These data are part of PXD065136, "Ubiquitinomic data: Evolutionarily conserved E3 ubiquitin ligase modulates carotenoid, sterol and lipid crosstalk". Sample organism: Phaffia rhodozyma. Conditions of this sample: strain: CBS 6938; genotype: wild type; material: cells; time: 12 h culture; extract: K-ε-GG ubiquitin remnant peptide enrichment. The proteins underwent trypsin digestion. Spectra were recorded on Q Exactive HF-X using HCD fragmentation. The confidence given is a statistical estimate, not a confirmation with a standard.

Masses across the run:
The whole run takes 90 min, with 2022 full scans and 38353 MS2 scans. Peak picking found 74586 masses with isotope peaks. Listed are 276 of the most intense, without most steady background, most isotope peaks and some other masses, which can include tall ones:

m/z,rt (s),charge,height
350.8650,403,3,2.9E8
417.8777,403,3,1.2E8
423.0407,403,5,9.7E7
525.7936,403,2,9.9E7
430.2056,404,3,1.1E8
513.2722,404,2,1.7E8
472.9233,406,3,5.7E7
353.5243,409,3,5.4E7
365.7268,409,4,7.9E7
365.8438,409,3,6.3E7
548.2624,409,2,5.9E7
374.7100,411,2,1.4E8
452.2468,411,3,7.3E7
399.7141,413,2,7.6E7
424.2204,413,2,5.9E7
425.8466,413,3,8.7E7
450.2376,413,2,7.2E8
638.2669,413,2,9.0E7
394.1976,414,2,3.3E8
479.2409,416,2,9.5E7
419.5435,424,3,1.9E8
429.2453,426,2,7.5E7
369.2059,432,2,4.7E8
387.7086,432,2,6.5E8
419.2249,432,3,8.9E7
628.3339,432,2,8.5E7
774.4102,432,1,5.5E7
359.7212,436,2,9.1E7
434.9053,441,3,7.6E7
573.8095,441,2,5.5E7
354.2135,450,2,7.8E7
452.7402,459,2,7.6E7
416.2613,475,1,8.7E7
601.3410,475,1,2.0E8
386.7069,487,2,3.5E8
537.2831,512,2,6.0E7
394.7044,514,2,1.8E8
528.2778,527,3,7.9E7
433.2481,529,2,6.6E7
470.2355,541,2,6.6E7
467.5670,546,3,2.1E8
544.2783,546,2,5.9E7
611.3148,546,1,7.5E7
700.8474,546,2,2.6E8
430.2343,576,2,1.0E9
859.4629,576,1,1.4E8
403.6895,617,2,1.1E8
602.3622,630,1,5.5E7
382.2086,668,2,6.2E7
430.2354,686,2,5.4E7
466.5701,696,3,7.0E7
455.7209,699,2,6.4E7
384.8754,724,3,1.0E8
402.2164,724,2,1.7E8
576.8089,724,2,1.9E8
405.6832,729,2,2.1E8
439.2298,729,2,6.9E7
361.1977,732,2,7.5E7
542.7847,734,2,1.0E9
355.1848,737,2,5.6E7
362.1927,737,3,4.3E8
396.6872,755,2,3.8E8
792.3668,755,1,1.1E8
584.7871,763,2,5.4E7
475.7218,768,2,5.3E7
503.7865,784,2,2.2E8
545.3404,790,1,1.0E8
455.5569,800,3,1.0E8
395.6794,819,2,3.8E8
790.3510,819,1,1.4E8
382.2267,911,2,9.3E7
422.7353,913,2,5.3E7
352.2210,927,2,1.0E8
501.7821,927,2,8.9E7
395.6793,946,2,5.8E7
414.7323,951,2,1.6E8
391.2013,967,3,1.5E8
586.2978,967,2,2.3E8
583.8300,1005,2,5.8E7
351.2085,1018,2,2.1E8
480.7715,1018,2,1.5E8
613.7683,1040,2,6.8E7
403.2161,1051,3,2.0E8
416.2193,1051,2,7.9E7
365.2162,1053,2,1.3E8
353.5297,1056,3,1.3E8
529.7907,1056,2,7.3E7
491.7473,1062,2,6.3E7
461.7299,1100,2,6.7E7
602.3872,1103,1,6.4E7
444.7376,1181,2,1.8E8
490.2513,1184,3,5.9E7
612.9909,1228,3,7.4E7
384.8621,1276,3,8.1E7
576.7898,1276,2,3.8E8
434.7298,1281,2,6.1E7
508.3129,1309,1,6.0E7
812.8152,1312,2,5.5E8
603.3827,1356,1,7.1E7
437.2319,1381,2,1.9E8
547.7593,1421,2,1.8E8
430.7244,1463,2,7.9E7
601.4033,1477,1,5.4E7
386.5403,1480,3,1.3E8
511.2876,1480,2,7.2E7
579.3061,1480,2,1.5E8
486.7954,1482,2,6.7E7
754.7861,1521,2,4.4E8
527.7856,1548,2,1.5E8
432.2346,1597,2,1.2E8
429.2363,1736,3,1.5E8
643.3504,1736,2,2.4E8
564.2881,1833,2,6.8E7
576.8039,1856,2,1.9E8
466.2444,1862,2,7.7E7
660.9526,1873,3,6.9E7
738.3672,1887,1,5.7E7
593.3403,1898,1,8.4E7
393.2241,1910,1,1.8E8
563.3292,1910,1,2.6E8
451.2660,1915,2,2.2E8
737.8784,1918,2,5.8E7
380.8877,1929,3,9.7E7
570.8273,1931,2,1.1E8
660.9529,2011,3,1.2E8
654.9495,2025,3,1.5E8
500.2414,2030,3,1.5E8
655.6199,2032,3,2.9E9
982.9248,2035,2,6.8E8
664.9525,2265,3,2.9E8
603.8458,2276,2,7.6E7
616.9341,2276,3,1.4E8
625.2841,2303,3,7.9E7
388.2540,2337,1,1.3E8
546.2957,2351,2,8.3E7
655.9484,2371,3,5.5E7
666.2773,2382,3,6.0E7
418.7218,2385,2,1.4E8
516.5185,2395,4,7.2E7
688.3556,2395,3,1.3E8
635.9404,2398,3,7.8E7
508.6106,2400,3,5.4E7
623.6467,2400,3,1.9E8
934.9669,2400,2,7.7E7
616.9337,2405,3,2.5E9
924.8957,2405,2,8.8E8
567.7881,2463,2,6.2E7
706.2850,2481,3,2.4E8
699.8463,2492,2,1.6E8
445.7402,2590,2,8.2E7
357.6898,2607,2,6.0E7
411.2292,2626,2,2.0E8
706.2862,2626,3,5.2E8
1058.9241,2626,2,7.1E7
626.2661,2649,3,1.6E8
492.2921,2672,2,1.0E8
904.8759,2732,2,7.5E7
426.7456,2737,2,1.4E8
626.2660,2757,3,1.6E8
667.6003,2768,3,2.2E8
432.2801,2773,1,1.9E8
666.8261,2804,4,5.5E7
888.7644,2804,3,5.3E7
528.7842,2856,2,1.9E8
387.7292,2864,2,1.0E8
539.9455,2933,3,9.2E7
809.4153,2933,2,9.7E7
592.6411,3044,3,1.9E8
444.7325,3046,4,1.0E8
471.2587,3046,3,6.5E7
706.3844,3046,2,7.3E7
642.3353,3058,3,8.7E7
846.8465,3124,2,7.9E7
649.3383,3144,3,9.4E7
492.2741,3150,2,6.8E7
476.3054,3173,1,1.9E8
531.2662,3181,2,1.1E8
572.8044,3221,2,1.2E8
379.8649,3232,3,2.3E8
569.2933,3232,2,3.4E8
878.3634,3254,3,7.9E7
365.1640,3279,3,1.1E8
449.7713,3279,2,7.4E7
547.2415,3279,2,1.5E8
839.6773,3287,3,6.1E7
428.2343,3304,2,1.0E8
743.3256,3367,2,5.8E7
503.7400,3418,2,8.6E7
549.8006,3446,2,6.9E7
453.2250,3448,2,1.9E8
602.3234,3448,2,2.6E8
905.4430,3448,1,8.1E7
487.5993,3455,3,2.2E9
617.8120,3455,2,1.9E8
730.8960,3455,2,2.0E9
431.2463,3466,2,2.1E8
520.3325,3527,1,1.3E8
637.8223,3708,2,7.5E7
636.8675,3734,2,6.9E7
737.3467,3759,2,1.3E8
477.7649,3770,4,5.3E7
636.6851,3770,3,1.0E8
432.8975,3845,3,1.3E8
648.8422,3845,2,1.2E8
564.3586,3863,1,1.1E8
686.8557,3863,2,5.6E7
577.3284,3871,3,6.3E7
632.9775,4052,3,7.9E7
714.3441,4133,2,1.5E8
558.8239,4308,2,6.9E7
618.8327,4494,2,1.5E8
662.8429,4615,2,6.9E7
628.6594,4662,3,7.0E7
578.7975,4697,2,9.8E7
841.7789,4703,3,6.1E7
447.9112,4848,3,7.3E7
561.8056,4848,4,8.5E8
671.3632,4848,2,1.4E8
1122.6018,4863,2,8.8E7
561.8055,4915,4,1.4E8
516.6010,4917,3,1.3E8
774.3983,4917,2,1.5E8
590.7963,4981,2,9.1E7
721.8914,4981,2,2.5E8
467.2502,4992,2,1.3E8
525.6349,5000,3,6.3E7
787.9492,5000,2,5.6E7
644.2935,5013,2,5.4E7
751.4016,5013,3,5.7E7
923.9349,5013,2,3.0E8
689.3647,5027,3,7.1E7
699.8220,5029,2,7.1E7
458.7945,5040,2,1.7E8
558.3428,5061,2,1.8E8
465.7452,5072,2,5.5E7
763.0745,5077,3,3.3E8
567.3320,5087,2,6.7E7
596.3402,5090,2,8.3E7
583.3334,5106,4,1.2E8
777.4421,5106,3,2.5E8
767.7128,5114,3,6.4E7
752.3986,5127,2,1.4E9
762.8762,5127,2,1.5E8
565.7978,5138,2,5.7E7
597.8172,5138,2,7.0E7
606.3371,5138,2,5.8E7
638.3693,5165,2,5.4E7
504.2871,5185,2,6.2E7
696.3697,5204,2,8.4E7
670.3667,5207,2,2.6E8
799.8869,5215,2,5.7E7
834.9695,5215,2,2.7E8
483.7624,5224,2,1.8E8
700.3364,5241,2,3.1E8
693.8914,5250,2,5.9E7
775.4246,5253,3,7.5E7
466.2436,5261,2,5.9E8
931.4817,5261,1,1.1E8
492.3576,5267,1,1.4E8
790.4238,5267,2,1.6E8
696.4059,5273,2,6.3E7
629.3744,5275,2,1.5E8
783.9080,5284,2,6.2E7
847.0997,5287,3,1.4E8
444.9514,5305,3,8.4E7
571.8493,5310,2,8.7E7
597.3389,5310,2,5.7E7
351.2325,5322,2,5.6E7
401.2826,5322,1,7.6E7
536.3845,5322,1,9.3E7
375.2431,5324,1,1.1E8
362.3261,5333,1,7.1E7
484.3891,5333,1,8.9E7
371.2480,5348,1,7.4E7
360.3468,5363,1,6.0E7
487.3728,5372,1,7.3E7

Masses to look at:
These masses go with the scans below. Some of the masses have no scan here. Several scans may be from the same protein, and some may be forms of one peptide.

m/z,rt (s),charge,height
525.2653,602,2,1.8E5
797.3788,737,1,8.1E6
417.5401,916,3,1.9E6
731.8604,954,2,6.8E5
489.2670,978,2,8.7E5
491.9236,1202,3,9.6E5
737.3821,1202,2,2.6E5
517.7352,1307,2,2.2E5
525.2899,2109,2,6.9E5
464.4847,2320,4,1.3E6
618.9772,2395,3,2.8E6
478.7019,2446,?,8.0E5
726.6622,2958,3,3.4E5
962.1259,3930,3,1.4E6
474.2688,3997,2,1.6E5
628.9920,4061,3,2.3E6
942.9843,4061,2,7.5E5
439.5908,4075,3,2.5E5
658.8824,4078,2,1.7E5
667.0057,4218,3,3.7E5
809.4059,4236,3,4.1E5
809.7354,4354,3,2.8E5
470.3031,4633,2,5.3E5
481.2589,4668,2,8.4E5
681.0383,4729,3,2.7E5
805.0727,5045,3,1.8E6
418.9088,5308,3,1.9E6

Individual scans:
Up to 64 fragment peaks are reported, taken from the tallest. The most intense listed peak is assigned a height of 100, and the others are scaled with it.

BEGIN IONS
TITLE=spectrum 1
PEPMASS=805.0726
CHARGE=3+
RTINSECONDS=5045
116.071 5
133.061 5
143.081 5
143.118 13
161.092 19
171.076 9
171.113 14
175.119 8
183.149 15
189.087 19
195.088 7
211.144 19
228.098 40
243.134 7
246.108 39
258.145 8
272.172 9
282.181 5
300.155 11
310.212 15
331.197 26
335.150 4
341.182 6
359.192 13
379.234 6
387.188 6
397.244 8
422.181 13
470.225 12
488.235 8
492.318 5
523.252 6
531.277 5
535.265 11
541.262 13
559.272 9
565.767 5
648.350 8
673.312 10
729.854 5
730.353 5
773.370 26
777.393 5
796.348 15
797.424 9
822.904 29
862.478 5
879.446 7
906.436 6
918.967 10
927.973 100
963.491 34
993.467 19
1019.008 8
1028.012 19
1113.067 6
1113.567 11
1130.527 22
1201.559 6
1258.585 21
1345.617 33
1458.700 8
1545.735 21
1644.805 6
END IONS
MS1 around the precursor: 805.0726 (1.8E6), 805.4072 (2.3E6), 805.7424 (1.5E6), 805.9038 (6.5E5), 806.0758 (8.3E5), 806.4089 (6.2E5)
Top candidate: TSGLEAPIVSLSGAHSEEILSC[+57.0215]R
Probability correct: 99%
Peak annotations: int GL-28 at 143.118, a_2 at 161.092, b_2-18 at 171.076, int GL at 171.113, y_1 at 175.119, int PI-28 at 183.149, b_2 at 189.087, int PI at 211.144, b_3-18 at 228.098, int LE at 243.134, b_3 at 246.108, int SGL at 258.145, int API at 282.181, int GLE at 300.155, int PIV at 310.212, a_4 at 331.197, y_2 at 335.150, b_4-18 at 341.182, b_4 at 359.192, int SGLE at 387.188, int PIVS at 397.244, y_3 at 422.181, b_5-18 at 470.225, b_5 at 488.235, a_6 at 531.277, y_4 at 535.265, b_6-18 at 541.262, b_6 at 559.272, y_9^2 at 565.767, y_5 at 648.350, y_12^2 at 673.312, y_13^2 at 729.854, y_13^2 iso1 at 730.353, y_14^2 at 773.370, y_6 at 777.393, y_15^2 at 822.904, y_16^2 at 879.446, y_7 at 906.436, y_17-18^2 at 918.967, y_17^2 at 927.973, y_18^2 at 963.491, y_8 at 993.467, y_19-18^2 at 1019.008, y_19^2 at 1028.012, y_21^2 at 1113.067, y_21^2 iso1 at 1113.567, y_9 at 1130.527, y_10 at 1201.559, y_11 at 1258.585, y_12 at 1345.617, y_13 at 1458.700, y_14 at 1545.735, y_15 at 1644.805

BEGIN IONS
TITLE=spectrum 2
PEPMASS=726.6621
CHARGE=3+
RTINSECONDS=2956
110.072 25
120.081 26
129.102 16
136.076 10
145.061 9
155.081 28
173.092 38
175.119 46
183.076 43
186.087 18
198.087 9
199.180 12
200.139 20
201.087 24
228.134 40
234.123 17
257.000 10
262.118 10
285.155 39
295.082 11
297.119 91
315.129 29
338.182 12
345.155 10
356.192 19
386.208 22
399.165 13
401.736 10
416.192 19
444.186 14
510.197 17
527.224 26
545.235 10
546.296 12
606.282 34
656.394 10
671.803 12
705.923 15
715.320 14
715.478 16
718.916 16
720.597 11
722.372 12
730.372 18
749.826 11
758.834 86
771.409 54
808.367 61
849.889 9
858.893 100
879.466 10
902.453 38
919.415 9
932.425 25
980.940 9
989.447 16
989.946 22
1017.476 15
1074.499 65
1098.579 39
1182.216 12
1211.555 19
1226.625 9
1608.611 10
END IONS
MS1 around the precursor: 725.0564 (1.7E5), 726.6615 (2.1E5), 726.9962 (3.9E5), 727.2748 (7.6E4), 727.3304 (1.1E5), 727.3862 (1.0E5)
Top candidate: EANFTVSSMHGDMPQK[+114.0429]ER
Probability correct: 99%
Peak annotations: H immonium at 110.072, F immonium at 120.081, a_2 at 173.092, y_1 at 175.119, b_2-18 at 183.076, int AN at 186.087, b_2 at 201.087, int NF-28 at 234.123, int NF at 262.118, b_3-18 at 297.119, b_3 at 315.129, y_5^2 at 386.208, b_4-18 at 444.186, b_5-18 at 545.235, y_3 at 546.296, y_9^2 at 606.282, y_10^2 at 671.803, y_11^2 at 715.320, y_12-18^2 at 749.826, y_12^2 at 758.834, y_5 at 771.409, y_13^2 at 808.367, y_14-18^2 at 849.889, y_14^2 at 858.893, y_6 at 902.453, y_15^2 at 932.425, y_16-17^2 at 980.940, y_16^2 at 989.447, y_16^2 iso1 at 989.946, y_7 at 1017.476, y_8 at 1074.499, y_9 at 1211.555

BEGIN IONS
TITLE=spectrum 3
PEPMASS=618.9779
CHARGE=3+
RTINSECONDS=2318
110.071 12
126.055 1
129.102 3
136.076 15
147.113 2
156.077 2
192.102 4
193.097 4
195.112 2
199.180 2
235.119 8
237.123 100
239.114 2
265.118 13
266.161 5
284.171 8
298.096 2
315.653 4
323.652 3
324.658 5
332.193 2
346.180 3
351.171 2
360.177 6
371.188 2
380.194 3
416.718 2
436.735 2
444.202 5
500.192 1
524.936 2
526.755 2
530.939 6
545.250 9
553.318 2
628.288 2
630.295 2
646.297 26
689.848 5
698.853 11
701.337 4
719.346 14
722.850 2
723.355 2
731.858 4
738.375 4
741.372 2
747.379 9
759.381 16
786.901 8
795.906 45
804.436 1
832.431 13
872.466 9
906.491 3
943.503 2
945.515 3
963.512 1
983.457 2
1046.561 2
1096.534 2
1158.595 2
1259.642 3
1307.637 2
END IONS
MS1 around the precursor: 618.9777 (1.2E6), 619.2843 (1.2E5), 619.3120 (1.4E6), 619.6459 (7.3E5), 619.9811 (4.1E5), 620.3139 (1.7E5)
Top candidate: TYPPHTNTALLTTC[+57.0215]HK
Probability correct: 99%
Peak annotations: H immonium at 110.071, y_1-18 at 129.102, Y immonium at 136.076, y_1 at 147.113, int PP at 195.112, int PH at 235.119, a_2 at 237.123, int HT at 239.114, b_2 at 265.118, y_2-18 at 266.161, y_2 at 284.171, int C[+57.0215]H at 298.096, y_5^2 at 323.652, y_6-18^2 at 371.188, y_6^2 at 380.194, y_7^2 at 436.735, y_3 at 444.202, int TTC[+57.0215]H at 500.192, y_14^3 at 530.939, y_4 at 545.250, y_5-18 at 628.288, y_5 at 646.297, y_12-18^2 at 689.848, y_12^2 at 698.853, y_13-18^2 at 738.375, y_6-18 at 741.372, y_13^2 at 747.379, y_6 at 759.381, y_14-18^2 at 786.901, y_14^2 at 795.906, y_7 at 872.466, y_8 at 943.503, b_9 at 983.457, b_10 at 1096.534, y_10 at 1158.595, y_11 at 1259.642

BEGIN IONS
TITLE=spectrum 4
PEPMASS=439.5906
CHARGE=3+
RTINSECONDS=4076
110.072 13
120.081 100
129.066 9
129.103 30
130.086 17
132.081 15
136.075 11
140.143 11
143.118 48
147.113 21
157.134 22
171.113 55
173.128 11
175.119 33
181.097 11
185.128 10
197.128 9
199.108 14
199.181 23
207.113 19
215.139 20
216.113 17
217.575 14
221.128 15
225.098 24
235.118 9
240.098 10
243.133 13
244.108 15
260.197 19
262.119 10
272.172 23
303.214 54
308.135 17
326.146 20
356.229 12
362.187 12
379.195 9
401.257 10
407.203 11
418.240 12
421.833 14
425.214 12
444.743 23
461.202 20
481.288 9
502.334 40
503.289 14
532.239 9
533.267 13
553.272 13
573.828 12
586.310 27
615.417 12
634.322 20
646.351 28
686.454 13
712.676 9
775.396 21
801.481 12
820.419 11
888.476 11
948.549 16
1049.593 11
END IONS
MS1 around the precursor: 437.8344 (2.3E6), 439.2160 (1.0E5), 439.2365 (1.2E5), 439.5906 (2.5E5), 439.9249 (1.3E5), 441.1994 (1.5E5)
Top candidate: VAPTFDALK[+114.0429]LK
Probability correct: 99%
Peak annotations: F immonium at 120.081, y_1-18 at 129.103, y_1-17 at 130.086, a_2 at 143.118, y_1 at 147.113, b_2 at 171.113, y_2 at 260.197, int PTFD at 461.202, y_3 at 502.334, int PTFDA at 532.239, y_9^2 at 573.828, y_4 at 615.417, y_5 at 686.454, y_6 at 801.481, y_7 at 948.549, y_8 at 1049.593
Likely also present: SHTVQQALLELDDKR [z=4] - y_1 at 175.119, b_2 at 225.098, y_2 at 303.214, b_3 at 326.146, y_3 at 418.240, b_4 at 425.214, y_4 at 533.267, b_5 at 553.272, y_5 at 646.351, y_6 at 775.396, y_7 at 888.476

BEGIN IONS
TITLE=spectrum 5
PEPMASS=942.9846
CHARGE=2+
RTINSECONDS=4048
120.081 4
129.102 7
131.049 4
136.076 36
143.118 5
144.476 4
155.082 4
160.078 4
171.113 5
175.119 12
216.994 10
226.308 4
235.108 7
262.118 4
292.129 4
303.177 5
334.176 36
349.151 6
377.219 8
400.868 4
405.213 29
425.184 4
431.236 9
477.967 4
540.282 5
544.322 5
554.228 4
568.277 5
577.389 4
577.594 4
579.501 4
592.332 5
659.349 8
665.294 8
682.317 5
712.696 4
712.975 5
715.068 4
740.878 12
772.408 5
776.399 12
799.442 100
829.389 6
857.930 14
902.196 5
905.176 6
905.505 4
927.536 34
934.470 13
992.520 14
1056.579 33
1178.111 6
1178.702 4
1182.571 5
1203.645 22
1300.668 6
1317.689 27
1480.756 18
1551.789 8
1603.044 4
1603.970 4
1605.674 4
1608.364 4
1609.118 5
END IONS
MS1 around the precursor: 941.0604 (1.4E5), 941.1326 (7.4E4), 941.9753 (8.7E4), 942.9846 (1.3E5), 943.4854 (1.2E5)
Top candidate: GIYAYNFEKPSAIQQR
Probability correct: 99%
Peak annotations: F immonium at 120.081, Y immonium at 136.076, a_2 at 143.118, b_2 at 171.113, y_1 at 175.119, int YA at 235.108, int NF at 262.118, y_2 at 303.177, b_3 at 334.176, int AYN at 349.151, a_4 at 377.219, b_4 at 405.213, int YNF at 425.184, y_3 at 431.236, a_5 at 540.282, y_4 at 544.322, int YNFE at 554.228, b_5 at 568.277, y_11^2 at 659.349, b_6-17 at 665.294, b_6 at 682.317, y_12^2 at 740.878, y_13^2 at 776.399, y_7 at 799.442, b_7 at 829.389, y_14^2 at 857.930, y_8 at 927.536, parent-17^2 at 934.470, y_9 at 1056.579, y_10 at 1203.645, y_11-17 at 1300.668, y_11 at 1317.689, y_12 at 1480.756, y_13 at 1551.789

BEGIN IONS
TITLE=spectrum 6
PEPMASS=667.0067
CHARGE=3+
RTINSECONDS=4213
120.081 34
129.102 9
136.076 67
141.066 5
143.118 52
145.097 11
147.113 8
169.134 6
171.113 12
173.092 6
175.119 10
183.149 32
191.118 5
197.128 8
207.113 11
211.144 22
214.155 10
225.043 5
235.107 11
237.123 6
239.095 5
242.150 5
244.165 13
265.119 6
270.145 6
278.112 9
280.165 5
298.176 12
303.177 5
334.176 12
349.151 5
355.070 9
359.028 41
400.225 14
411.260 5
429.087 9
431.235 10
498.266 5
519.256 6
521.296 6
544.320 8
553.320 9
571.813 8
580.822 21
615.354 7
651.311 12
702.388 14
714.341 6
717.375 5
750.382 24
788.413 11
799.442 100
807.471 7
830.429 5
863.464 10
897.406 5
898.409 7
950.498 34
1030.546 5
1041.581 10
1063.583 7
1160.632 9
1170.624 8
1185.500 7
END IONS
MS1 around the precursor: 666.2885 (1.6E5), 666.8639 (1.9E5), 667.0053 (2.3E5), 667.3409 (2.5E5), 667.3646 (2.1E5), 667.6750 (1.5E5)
Against scan 5, the neutral mass is about 114.04 Da heavier. Shared peaks include scan 5's b_2, b_3, y_1, y_2, y_3, y_4 and y_7. Shifted by that mass: scan 5's y_8 to 1041.581, y_9 to 1170.624.
Top candidate: GIYAYNFEK[+114.0429]PSAIQQR
Probability correct: 99%
Peak annotations: F immonium at 120.081, Y immonium at 136.076, a_2 at 143.118, b_2 at 171.113, y_1 at 175.119, int YA-28 at 207.113, int IQ-28 at 214.155, int YA at 235.107, int IQ at 242.150, int YN at 278.112, y_2 at 303.177, b_3 at 334.176, int AYN at 349.151, y_7^2 at 400.225, y_3 at 431.235, int K[+114.0429]PSA at 498.266, int FEK[+114.0429] at 519.256, y_8^2 at 521.296, y_4 at 544.320, y_5 at 615.354, y_6 at 702.388, y_7 at 799.442, y_8 at 1041.581, y_9 at 1170.624
Likely also present: TAPLSIVSTNMAK [z=2] - y_1 at 147.113, b_2 at 173.092, b_3 at 270.145, y_6 at 651.311, y_7 at 750.382, y_8 at 863.464, y_9 at 950.498, y_10 at 1063.583, y_11 at 1160.632

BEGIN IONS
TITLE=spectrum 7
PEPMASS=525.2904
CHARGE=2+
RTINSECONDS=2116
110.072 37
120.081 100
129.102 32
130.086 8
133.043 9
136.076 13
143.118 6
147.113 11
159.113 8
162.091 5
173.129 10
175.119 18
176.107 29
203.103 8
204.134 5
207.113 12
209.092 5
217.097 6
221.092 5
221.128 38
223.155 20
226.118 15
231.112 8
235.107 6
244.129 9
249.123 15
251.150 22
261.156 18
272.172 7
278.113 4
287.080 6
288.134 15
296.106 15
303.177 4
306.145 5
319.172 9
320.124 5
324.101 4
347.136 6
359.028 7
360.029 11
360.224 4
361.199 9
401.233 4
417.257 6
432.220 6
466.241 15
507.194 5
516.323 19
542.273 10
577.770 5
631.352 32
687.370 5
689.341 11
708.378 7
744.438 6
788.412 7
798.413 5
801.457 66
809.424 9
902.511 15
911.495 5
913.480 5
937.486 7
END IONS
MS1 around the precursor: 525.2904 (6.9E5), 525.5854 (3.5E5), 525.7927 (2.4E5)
Top candidate: FTGLDVK[+114.0429]R
Probability correct: 99%
Peak annotations: F immonium at 120.081, y_1 at 175.119, a_2 at 221.128, b_2-18 at 231.112, b_2 at 249.123, b_3-18 at 288.134, b_3 at 306.145, y_6^2 at 401.233, y_2 at 417.257, y_3 at 516.323, y_4 at 631.352, y_5 at 744.438, y_6 at 801.457, y_7 at 902.511
Likely also present: HLQYFVNK [z=2] - y_1 at 147.113, b_2 at 251.150, y_2 at 261.156, y_3 at 360.224, b_4 at 542.273, b_5 at 689.341, b_6 at 788.412, y_6 at 798.413, y_7 at 911.495

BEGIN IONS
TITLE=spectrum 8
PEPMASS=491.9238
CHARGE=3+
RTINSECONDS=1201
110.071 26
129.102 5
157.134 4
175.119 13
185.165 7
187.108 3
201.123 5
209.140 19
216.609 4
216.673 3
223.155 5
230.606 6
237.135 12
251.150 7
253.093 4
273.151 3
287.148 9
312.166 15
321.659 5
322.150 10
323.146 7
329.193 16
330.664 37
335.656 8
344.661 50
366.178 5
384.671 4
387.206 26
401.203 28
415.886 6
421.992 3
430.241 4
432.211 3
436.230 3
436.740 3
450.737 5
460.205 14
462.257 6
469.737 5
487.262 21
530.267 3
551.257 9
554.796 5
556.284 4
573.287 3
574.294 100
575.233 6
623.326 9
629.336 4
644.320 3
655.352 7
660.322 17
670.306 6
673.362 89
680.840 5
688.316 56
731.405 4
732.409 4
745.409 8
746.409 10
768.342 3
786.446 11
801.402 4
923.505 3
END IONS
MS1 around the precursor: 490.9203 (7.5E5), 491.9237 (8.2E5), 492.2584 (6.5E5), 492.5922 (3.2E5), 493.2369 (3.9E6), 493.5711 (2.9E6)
Top candidate: LDHGQHIVSGTPGR
Probability correct: 99%
Peak annotations: H immonium at 110.071, y_1 at 175.119, int VS at 187.108, a_2 at 201.123, int HI-28 at 223.155, int HI at 251.150, int DH at 253.093, y_3-17 at 312.166, int HGQ at 323.146, y_3 at 329.193, b_6-18^2 at 335.656, b_6^2 at 344.661, b_3 at 366.178, b_7^2 at 401.203, y_12^3 at 415.886, y_4 at 430.241, int GQHI at 436.230, b_8^2 at 450.737, int HGQH at 460.205, y_9^2 at 462.257, y_5 at 487.262, b_5 at 551.257, y_11^2 at 554.796, y_6-18 at 556.284, b_11^2 at 573.287, y_6 at 574.294, y_12^2 at 623.326, y_7-18 at 655.352, a_6 at 660.322, b_6-18 at 670.306, y_7 at 673.362, y_13^2 at 680.840, b_6 at 688.316, y_8 at 786.446, b_7 at 801.402, y_9 at 923.505

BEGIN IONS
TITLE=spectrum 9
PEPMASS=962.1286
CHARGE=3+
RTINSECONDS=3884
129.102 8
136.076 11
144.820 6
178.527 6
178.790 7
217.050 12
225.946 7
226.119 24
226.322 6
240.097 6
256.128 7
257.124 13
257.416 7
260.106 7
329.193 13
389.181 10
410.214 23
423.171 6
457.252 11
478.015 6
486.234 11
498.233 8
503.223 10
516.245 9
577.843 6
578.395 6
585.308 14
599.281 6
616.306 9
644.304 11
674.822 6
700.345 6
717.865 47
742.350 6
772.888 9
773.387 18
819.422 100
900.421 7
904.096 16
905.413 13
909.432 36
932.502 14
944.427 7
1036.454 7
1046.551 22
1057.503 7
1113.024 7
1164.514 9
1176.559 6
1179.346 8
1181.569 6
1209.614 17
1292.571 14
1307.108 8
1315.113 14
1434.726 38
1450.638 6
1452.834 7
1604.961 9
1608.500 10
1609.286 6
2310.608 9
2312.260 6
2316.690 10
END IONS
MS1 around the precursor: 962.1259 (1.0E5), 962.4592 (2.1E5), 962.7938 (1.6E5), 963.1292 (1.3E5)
Top candidate: TGPPYQQQYMQQPQYNLPHQQGPR
Probability correct: 99%
Peak annotations: Y immonium at 136.076, int QP at 226.119, b_3 at 256.128, int QQ at 257.124, int MQ at 260.106, y_3 at 329.193, int PYQ at 389.181, y_7^2 at 410.214, int QYM at 423.171, y_4 at 457.252, int PPYQ at 486.234, b_5-18 at 498.233, int PQYN at 503.223, b_5 at 516.245, y_5 at 585.308, a_6 at 616.306, b_6 at 644.304, y_12^2 at 717.865, int PPYQQQ at 742.350, y_13-17^2 at 773.387, y_7 at 819.422, b_8 at 900.421, y_22^3 at 909.432, y_8 at 932.502, y_9 at 1046.551, y_19-17^2 at 1176.559, y_10 at 1209.614, b_22^2 at 1307.108, y_21^2 at 1315.113, y_12 at 1434.726, b_12 at 1450.638

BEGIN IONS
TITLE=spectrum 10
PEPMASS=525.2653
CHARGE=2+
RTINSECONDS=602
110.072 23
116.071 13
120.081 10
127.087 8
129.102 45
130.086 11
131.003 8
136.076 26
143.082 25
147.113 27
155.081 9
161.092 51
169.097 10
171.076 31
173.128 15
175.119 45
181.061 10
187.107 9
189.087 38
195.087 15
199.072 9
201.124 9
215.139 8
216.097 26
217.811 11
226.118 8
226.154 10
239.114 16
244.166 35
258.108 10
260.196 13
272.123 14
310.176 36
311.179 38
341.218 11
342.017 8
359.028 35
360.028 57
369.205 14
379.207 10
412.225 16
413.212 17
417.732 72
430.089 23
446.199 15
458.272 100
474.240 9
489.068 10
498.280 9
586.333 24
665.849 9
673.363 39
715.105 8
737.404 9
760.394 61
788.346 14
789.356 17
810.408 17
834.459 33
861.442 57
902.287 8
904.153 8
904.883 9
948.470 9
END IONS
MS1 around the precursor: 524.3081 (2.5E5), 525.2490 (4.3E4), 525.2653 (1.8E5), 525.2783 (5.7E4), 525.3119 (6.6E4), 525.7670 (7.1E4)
Top candidate: TSTSSQPSVR
Probability correct: 99%
Peak annotations: a_2 at 161.092, b_2-18 at 171.076, y_1 at 175.119, b_2 at 189.087, b_3-18 at 272.123, y_4 at 458.272, y_5 at 586.333, y_6 at 673.363, y_7 at 760.394, y_8 at 861.442, y_9 at 948.470

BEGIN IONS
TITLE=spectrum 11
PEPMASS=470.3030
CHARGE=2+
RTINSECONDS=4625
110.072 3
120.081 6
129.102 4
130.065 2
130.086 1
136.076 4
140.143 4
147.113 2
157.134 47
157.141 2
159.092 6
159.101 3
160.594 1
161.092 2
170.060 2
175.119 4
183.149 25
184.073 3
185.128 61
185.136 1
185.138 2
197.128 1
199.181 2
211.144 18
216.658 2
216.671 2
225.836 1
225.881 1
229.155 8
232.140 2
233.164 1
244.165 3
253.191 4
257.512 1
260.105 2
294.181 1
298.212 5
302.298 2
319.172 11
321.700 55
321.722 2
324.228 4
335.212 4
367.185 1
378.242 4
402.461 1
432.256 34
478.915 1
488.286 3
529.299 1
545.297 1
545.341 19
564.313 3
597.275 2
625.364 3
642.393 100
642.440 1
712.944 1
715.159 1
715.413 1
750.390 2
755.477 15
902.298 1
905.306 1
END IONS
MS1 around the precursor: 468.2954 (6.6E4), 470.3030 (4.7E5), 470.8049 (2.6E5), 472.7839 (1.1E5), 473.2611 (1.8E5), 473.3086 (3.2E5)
Top candidate: AILPIISGR
Probability correct: 99%
Peak annotations: a_2 at 157.134, y_1 at 175.119, int LP-28 at 183.149, b_2 at 185.128, int LP at 211.144, y_2 at 232.140, b_3 at 298.212, y_3 at 319.172, y_6^2 at 321.700, int ILP at 324.228, y_7^2 at 378.242, y_4 at 432.256, y_5 at 545.341, y_6-17 at 625.364, y_6 at 642.393, y_7 at 755.477

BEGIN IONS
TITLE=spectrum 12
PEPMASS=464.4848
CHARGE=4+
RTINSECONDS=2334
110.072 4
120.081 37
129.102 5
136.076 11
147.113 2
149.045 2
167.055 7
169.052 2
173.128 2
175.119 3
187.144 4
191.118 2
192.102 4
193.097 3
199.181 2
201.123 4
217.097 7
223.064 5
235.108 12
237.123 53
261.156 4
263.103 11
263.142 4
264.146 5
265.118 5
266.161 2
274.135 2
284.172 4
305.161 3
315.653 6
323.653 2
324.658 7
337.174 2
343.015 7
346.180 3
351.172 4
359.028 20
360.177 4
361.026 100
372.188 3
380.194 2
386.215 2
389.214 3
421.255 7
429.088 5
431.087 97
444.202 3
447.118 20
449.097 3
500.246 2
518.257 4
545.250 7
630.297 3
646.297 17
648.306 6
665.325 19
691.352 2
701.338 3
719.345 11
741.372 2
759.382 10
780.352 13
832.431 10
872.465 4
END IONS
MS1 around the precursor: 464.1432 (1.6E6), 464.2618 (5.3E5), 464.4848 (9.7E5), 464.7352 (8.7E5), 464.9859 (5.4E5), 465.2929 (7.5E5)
The same neutral mass as scan 3, in a different charge state and at about the same time. Recurring here: that scan's y_2, y_3, y_4, y_5, y_5^2, y_6, y_6^2 and y_7.
Top candidate: TYPPHTNTALLTTC[+57.0215]HK
Probability correct: 99%
Peak annotations: H immonium at 110.072, y_1-18 at 129.102, Y immonium at 136.076, y_1 at 147.113, a_2 at 237.123, b_2 at 265.118, y_2-18 at 266.161, y_2 at 284.172, y_5^2 at 323.653, y_6^2 at 380.194, y_3 at 444.202, y_4 at 545.250, y_5 at 646.297, int PPHTNT at 648.306, y_6-18 at 741.372, y_6 at 759.382, y_7 at 872.465
Likely also present: FDFEQNK [z=2] - y_2 at 261.156, b_2 at 263.103, y_3 at 389.214, y_4 at 518.257, y_5 at 665.325, y_6 at 780.352

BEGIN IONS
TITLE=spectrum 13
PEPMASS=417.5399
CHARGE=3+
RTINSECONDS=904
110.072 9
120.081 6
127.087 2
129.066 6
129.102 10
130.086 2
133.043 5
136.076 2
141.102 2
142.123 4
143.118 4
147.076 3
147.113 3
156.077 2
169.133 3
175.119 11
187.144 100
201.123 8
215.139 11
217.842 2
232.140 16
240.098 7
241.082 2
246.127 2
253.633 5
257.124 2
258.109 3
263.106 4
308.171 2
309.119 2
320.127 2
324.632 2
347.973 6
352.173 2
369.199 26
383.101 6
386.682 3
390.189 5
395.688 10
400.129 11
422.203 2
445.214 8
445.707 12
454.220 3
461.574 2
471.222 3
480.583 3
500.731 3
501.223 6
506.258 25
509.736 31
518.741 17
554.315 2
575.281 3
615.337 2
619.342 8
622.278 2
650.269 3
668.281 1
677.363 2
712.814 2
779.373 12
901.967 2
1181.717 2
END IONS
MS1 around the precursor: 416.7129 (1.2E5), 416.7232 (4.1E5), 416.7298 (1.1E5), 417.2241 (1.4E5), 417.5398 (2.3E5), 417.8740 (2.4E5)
Top candidate: TIEQC[+57.0215]IHHGR
Probability correct: 99%
Peak annotations: H immonium at 110.072, C(cam) immonium at 133.043, y_1 at 175.119, a_2 at 187.144, b_2 at 215.139, y_2 at 232.140, int EQ-18 at 240.098, y_4^2 at 253.633, int EQ at 258.109, y_3-17 at 352.173, y_3 at 369.199, y_6^2 at 390.189, y_7-17^2 at 445.707, y_7^2 at 454.220, y_4 at 506.258, y_8-18^2 at 509.736, y_8^2 at 518.741, y_9^2 at 575.281, y_5 at 619.342, y_6 at 779.373

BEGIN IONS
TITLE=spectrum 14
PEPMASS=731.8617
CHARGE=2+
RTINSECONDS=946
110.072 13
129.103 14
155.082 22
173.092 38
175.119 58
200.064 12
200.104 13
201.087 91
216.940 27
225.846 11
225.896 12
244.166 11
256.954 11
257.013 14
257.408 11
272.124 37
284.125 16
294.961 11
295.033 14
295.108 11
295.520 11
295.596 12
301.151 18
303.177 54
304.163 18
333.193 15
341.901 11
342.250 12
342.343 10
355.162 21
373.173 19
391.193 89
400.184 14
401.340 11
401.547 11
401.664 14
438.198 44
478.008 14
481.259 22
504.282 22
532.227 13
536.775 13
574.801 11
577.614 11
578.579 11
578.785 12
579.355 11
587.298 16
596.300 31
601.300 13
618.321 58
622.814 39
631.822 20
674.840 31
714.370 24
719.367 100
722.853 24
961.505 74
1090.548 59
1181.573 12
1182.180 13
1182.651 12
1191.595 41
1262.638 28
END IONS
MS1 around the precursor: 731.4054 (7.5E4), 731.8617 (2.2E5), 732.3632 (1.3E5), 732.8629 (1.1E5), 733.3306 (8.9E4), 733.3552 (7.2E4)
Top candidate: AEATEK[+114.0429]TNISER
Probability correct: 99%
Peak annotations: a_2 at 173.092, y_1 at 175.119, b_2 at 201.087, b_3 at 272.124, y_2 at 304.163, b_4-18 at 355.162, b_4 at 373.173, y_3 at 391.193, y_7^2 at 481.259, y_4 at 504.282, y_9-18^2 at 587.298, y_9^2 at 596.300, y_5 at 618.321, y_10-18^2 at 622.814, y_10^2 at 631.822, y_6 at 719.367, parent-18^2 at 722.853, y_7 at 961.505, y_8 at 1090.548, y_9 at 1191.595, y_10 at 1262.638

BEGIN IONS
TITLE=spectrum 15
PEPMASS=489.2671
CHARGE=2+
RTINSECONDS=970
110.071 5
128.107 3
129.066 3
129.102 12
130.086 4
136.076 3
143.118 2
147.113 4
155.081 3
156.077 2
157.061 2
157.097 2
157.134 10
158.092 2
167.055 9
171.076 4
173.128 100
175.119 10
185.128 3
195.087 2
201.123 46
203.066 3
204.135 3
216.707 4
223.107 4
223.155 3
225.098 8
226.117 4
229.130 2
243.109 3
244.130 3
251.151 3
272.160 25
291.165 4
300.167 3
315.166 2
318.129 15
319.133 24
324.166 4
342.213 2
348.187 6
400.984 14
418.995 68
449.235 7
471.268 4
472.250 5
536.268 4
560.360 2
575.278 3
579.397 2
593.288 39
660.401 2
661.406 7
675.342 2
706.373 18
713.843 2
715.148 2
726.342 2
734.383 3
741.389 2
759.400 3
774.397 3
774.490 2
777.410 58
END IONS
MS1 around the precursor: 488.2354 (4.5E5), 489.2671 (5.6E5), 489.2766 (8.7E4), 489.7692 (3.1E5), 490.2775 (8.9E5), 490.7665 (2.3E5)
Top candidate: TVAIGSTGSGK
Probability correct: 99%
Peak annotations: y_1-18 at 129.102, y_1-17 at 130.086, y_1 at 147.113, int AI-28 at 157.134, a_2 at 173.128, int AI at 185.128, b_2 at 201.123, y_2 at 204.135, b_3 at 272.160, y_3 at 291.165, y_4 at 348.187, y_5 at 449.235, y_6 at 536.268, y_7-18 at 575.278, y_7 at 593.288, y_8 at 706.373, y_9-18 at 759.400, b_9 at 774.397, y_9 at 777.410

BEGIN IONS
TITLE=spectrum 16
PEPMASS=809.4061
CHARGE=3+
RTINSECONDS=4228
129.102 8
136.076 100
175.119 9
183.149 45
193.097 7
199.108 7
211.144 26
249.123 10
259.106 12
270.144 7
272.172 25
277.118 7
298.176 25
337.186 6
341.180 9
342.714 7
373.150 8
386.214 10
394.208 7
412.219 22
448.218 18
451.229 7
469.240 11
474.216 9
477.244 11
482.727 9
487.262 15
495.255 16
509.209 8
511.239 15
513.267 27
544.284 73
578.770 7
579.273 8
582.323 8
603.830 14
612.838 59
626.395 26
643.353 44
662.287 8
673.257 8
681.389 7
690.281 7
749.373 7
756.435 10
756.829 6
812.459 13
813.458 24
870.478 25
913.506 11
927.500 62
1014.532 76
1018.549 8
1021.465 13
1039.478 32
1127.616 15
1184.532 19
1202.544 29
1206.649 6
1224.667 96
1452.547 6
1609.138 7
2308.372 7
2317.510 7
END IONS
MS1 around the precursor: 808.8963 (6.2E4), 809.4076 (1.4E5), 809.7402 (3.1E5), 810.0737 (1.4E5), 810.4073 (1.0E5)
Top candidate: TPAAATPGGNGSGYPLSGGGLVGTNPR
Probability correct: 99%
Peak annotations: Y immonium at 136.076, y_1 at 175.119, int PL-28 at 183.149, b_2 at 199.108, int PL at 211.144, b_3 at 270.144, y_2 at 272.172, int PLS at 298.176, b_4 at 341.180, y_3 at 386.214, b_5-18 at 394.208, b_5 at 412.219, int PLSGGG at 469.240, y_4 at 487.262, b_6-18 at 495.255, b_6 at 513.267, y_5 at 544.284, y_13-18^2 at 603.830, y_13^2 at 612.838, y_6 at 643.353, y_7 at 756.435, y_8 at 813.458, y_9 at 870.478, y_10 at 927.500, y_11 at 1014.532, b_13-18 at 1021.465, b_13 at 1039.478, y_12 at 1127.616, b_14-18 at 1184.532, b_14 at 1202.544, y_13-18 at 1206.649, y_13 at 1224.667

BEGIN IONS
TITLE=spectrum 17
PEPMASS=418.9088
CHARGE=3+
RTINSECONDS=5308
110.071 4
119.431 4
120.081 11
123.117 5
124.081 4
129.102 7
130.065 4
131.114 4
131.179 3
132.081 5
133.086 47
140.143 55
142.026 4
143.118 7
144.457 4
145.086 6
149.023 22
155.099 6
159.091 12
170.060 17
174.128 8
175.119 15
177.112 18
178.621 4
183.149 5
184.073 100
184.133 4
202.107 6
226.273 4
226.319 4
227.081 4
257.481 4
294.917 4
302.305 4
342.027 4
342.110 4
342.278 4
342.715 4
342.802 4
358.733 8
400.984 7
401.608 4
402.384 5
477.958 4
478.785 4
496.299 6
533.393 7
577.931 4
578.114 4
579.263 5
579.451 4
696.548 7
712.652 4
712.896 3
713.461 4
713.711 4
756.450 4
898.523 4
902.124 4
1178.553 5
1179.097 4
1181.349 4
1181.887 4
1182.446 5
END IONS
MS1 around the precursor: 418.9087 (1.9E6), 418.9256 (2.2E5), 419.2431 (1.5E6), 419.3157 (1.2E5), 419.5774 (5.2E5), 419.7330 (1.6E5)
Top candidate: WGLAAFLHAIR
Probability correct: 90%
Peak annotations: H immonium at 110.071, F immonium at 120.081, W immonium at 159.091, y_1 at 175.119, y_4 at 496.299, y_6 at 756.450, y_8 at 898.523

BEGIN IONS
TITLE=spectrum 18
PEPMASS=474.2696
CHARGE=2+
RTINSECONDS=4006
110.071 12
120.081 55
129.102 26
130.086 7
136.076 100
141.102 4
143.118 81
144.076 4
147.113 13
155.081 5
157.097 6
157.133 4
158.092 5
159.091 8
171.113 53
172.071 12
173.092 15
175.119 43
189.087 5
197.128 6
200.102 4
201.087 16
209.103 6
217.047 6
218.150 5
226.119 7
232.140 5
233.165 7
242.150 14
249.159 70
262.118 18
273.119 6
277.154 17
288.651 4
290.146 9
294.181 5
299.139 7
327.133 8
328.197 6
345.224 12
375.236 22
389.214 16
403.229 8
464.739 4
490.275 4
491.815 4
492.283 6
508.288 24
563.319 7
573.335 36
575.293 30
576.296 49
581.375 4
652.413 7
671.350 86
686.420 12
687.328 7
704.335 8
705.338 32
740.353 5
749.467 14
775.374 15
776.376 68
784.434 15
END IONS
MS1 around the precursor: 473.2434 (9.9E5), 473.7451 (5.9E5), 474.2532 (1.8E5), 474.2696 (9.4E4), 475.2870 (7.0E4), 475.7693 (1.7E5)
Top candidate: GGFLGLGGAAK
Probability correct: 90%
Peak annotations: F immonium at 120.081, y_1-18 at 129.102, y_1-17 at 130.086, y_1 at 147.113, y_2 at 218.150, b_3 at 262.118, y_4-18 at 328.197, y_5 at 403.229, y_7 at 573.335, y_8 at 686.420
Likely also present: YLYYLGR [z=2] - y_1 at 175.119, y_2 at 232.140, b_2 at 277.154, y_3 at 345.224, y_4 at 508.288, y_5 at 671.350, y_6 at 784.434

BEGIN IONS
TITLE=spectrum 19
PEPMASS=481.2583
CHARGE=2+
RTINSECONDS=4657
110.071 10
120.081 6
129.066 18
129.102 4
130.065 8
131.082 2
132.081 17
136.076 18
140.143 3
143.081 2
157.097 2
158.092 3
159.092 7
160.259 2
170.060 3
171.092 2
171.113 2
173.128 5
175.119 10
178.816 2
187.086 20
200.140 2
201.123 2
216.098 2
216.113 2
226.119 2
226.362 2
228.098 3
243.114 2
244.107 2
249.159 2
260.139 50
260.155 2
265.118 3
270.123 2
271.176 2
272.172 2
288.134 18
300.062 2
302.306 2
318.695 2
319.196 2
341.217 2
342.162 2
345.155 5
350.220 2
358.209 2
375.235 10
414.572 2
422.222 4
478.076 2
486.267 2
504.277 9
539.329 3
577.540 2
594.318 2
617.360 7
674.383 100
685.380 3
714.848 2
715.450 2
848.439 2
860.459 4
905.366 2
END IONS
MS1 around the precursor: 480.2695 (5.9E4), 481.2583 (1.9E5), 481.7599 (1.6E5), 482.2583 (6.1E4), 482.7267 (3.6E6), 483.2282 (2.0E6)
Top candidate: TWGLESLR
Probability correct: 99%
Peak annotations: y_1-17 at 158.092, W immonium at 159.092, int GL at 171.113, int SL-28 at 173.128, y_1 at 175.119, int SL at 201.123, int WG-28 at 216.113, int WG at 244.107, a_2 at 260.139, b_2-18 at 270.123, y_2-17 at 271.176, b_2 at 288.134, b_3 at 345.155, y_3-17 at 358.209, y_3 at 375.235, y_7-17^2 at 422.222, y_4-18 at 486.267, y_4 at 504.277, y_5 at 617.360, y_6 at 674.383, y_7 at 860.459

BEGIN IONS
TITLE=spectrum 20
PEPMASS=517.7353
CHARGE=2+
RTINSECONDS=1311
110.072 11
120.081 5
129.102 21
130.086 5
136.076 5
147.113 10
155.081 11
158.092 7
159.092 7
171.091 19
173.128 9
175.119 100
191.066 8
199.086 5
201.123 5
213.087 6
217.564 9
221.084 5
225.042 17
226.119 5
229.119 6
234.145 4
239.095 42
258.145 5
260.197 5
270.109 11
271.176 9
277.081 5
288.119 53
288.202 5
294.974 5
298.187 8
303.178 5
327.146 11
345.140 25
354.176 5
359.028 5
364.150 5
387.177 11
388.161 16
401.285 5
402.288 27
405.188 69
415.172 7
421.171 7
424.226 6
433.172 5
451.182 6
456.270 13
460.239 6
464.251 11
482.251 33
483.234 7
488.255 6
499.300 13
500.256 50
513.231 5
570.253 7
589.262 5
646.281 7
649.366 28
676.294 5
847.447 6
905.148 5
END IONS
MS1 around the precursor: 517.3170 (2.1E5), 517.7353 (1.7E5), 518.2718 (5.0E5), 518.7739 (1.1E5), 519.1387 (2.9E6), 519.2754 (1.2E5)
Top candidate: unassigned

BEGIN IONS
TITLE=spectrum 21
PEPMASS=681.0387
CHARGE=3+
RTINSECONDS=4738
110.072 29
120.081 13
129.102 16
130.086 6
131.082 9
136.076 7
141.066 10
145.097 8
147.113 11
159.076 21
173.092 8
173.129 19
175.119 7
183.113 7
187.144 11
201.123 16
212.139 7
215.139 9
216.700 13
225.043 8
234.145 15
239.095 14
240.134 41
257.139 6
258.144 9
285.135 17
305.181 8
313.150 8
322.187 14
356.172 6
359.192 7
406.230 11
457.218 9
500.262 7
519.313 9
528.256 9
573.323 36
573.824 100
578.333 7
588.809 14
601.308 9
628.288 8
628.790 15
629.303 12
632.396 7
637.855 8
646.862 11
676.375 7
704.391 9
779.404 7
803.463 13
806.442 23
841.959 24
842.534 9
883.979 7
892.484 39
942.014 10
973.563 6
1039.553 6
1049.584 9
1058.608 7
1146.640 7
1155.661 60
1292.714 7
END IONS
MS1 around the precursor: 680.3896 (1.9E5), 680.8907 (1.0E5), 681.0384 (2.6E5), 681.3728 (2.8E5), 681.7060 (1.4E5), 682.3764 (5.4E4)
Top candidate: GTVTATAFHPSEPIILTASK
Probability correct: 99%
Peak annotations: H immonium at 110.072, F immonium at 120.081, y_1-18 at 129.102, y_1-17 at 130.086, a_2 at 131.082, b_2-18 at 141.066, int TA-28 at 145.097, y_1 at 147.113, b_2 at 159.076, int TA at 173.092, int TV-28 at 173.129, int TV-18 at 183.113, int LT-28 at 187.144, int TV at 201.123, int LT at 215.139, y_2 at 234.145, b_3-18 at 240.134, int FH-28 at 257.139, b_3 at 258.144, int FH at 285.135, y_3 at 305.181, int AFH at 356.172, b_4 at 359.192, y_4 at 406.230, int TAFH at 457.218, y_5 at 519.313, y_11^2 at 578.333, y_6 at 632.396, y_12-18^2 at 637.855, y_12^2 at 646.862, y_15^2 at 806.442, y_16^2 at 841.959, y_8 at 842.534, y_17^2 at 892.484, y_18^2 at 942.014, y_10 at 1058.608, y_11 at 1155.661, y_12 at 1292.714

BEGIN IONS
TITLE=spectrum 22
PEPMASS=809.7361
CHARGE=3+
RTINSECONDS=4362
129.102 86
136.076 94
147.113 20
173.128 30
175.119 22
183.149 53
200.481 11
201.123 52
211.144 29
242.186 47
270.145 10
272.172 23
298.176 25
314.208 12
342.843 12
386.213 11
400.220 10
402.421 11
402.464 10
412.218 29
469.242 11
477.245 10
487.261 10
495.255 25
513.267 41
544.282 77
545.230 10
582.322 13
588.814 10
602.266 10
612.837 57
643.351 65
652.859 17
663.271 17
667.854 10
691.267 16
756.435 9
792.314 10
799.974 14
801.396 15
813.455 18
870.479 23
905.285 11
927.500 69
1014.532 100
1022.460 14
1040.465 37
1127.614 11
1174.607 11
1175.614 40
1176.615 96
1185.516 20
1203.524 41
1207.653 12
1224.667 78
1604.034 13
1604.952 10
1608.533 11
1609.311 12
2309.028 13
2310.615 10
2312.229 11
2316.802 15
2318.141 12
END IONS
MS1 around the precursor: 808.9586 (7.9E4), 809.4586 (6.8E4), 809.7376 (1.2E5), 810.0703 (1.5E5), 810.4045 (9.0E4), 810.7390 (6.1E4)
Relative to scan 16, this peptide measures about 0.99 Da heavier. Shared peaks include that scan's y_7, y_8, y_9, y_10, y_11, y_12, y_13 and y_13^2. Moved by the same mass: that scan's b_13 to 1040.465, b_14 to 1203.524.
Top candidate: TPAAATPGGN[+0.9840]GSGYPLSGGGLVGTNPR
Probability correct: 90%
Peak annotations: Y immonium at 136.076, int LS-28 at 173.128, y_1 at 175.119, int PL-28 at 183.149, int LS at 201.123, int PL at 211.144, b_3 at 270.145, y_2 at 272.172, int PLS at 298.176, y_3 at 386.213, b_5 at 412.218, int PLSGGG at 469.242, y_4 at 487.261, b_6-18 at 495.255, b_6 at 513.267, y_5 at 544.282, y_13^2 at 612.837, y_6 at 643.351, y_7 at 756.435, y_8 at 813.455, y_9 at 870.479, y_10 at 927.500, y_11 at 1014.532, b_13-18 at 1022.460, b_13 at 1040.465, y_12 at 1127.614, b_14-18 at 1185.516, b_14 at 1203.524, y_13 at 1224.667

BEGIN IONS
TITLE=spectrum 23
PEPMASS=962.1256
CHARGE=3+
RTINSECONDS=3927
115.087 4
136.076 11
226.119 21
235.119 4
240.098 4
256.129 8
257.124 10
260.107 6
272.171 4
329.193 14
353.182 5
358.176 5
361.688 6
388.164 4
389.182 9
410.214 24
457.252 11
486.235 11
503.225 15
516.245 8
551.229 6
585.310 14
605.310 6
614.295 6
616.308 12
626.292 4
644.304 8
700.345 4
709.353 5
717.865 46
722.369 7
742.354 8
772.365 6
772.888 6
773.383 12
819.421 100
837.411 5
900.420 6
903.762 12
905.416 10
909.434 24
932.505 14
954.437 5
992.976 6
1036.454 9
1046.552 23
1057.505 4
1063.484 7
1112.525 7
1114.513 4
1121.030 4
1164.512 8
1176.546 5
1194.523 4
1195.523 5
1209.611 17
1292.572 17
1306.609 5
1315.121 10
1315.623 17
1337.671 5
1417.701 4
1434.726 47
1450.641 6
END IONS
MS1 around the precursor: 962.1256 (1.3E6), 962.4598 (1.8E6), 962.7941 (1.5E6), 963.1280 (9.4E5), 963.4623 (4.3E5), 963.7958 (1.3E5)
The same precursor as scan 9. The peaks in common include that scan's y_7^2, y_8, y_9, y_10, y_12, y_12^2, y_21^2 and y_22^3.
Top candidate: TGPPYQQQYMQQPQYNLPHQQGPR
Probability correct: 99%
Peak annotations: Y immonium at 136.076, int QP at 226.119, int PH at 235.119, b_3 at 256.129, int QQ at 257.124, int MQ at 260.107, y_2 at 272.171, y_3 at 329.193, b_4 at 353.182, int PPY at 358.176, y_6^2 at 361.688, int MQQ at 388.164, int PYQ at 389.182, y_7^2 at 410.214, y_4 at 457.252, int PPYQ at 486.235, int PQYN at 503.225, b_5 at 516.245, int QQYM at 551.229, y_5 at 585.310, y_10^2 at 605.310, int PPYQQ at 614.295, a_6 at 616.308, b_6-18 at 626.292, b_6 at 644.304, y_12-17^2 at 709.353, y_12^2 at 717.865, y_6 at 722.369, int PPYQQQ at 742.354, b_7 at 772.365, y_13-17^2 at 773.383, y_7 at 819.421, y_14-17^2 at 837.411, b_8 at 900.420, y_22^3 at 909.434, y_8 at 932.505, y_16^2 at 992.976, y_9 at 1046.552, b_9 at 1063.484, y_18-17^2 at 1112.525, y_18^2 at 1121.030, y_19-17^2 at 1176.546, b_10 at 1194.523, b_10 iso1 at 1195.523, y_10 at 1209.611, y_21-17^2 at 1306.609, y_21^2 at 1315.121, y_21^2 iso1 at 1315.623, y_11 at 1337.671, y_12-17 at 1417.701, y_12 at 1434.726, b_12 at 1450.641

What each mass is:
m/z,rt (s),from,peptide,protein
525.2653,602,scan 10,TSTSSQPSVR,precorrin-2 dehydrogenase (A0A0F7SP36)
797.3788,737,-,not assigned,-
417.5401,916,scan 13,TIEQC[+57.0215]IHHGR,Heterokaryon incompatibility Het-C (A0A0F7SJQ8)
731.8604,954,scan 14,AEATEK[+114.0429]TNISER,Predicted transcriptional regulator (A0A0F7SVQ9)
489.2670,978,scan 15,TVAIGSTGSGK,U5 snRNP-specific protein-like factor and related proteins (A0A0F7SEU5)
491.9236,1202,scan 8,LDHGQHIVSGTPGR,RNA helicase (A0A0F7SRP4)
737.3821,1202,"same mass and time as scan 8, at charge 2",LDHGQHIVSGTPGR,RNA helicase (A0A0F7SRP4)
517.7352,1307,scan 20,not assigned,-
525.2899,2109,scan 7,FTGLDVK[+114.0429]R,Heterokaryon incompatibility Het-C (A0A0F7SJQ8)
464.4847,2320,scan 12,TYPPHTNTALLTTC[+57.0215]HK,U5 snRNP-specific protein-like factor and related proteins (A0A0F7SEU5)
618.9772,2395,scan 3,TYPPHTNTALLTTC[+57.0215]HK,U5 snRNP-specific protein-like factor and related proteins (A0A0F7SEU5)
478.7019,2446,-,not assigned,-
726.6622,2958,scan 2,EANFTVSSMHGDMPQK[+114.0429]ER,RNA helicase (A0A0F7SRP4)
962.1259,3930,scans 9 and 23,TGPPYQQQYMQQPQYNLPHQQGPR,Predicted transcriptional regulator (A0A0F7SVQ9)
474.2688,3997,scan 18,GGFLGLGGAAK,Heterokaryon incompatibility Het-C (A0A0F7SJQ8)
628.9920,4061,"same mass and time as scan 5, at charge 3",GIYAYNFEKPSAIQQR,RNA helicase (A0A0F7SRP4)
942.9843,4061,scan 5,GIYAYNFEKPSAIQQR,RNA helicase (A0A0F7SRP4)
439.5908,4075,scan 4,VAPTFDALK[+114.0429]LK,RNA helicase (A0A0F7SRP4)
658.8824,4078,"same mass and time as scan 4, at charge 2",VAPTFDALK[+114.0429]LK,RNA helicase (A0A0F7SRP4)
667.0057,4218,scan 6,GIYAYNFEK[+114.0429]PSAIQQR,RNA helicase (A0A0F7SRP4)
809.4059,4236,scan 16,TPAAATPGGNGSGYPLSGGGLVGTNPR,Predicted transcriptional regulator (A0A0F7SVQ9)
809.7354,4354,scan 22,TPAAATPGGN[+0.9840]GSGYPLSGGGLVGTNPR,Predicted transcriptional regulator (A0A0F7SVQ9)
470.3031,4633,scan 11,AILPIISGR,RNA helicase (A0A0F7SRP4)
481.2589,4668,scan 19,TWGLESLR,precorrin-2 dehydrogenase (A0A0F7SP36)
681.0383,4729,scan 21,GTVTATAFHPSEPIILTASK,U5 snRNP-specific protein-like factor and related proteins (A0A0F7SEU5)
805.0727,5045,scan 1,TSGLEAPIVSLSGAHSEEILSC[+57.0215]R,U5 snRNP-specific protein-like factor and related proteins (A0A0F7SEU5)
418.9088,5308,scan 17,WGLAAFLHAIR,Predicted transcriptional regulator (A0A0F7SVQ9)

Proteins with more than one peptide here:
- Scans 1, 3, 12, 15 and 21: 4 peptides of U5 snRNP-specific protein-like factor and related proteins (A0A0F7SEU5, Phaffia rhodozyma). These scans cover residues 33-43, 56-78, 100-115 and 343-362 of its 375 residues.
- Scans 2, 4, 5, 6, 8 and 11: 5 peptides of RNA helicase (A0A0F7SRP4, Phaffia rhodozyma). These scans cover residues 21-31, 37-61, 138-151 and 284-301 of its 419 residues.
- Scans 7, 13 and 18: 3 peptides of Heterokaryon incompatibility Het-C (A0A0F7SJQ8, Phaffia rhodozyma). These scans cover residues 60-78 and 197-206 of its 742 residues.
- Scans 9, 14, 16, 17, 22 and 23: 4 peptides of Predicted transcriptional regulator (A0A0F7SVQ9, Phaffia rhodozyma). These scans cover residues 323-373, 680-690 and 807-818 of its 935 residues.
- Scans 10 and 19: 2 peptides of precorrin-2 dehydrogenase (A0A0F7SP36, Phaffia rhodozyma). These scans cover residues 95-102 and 201-210 of its 961 residues.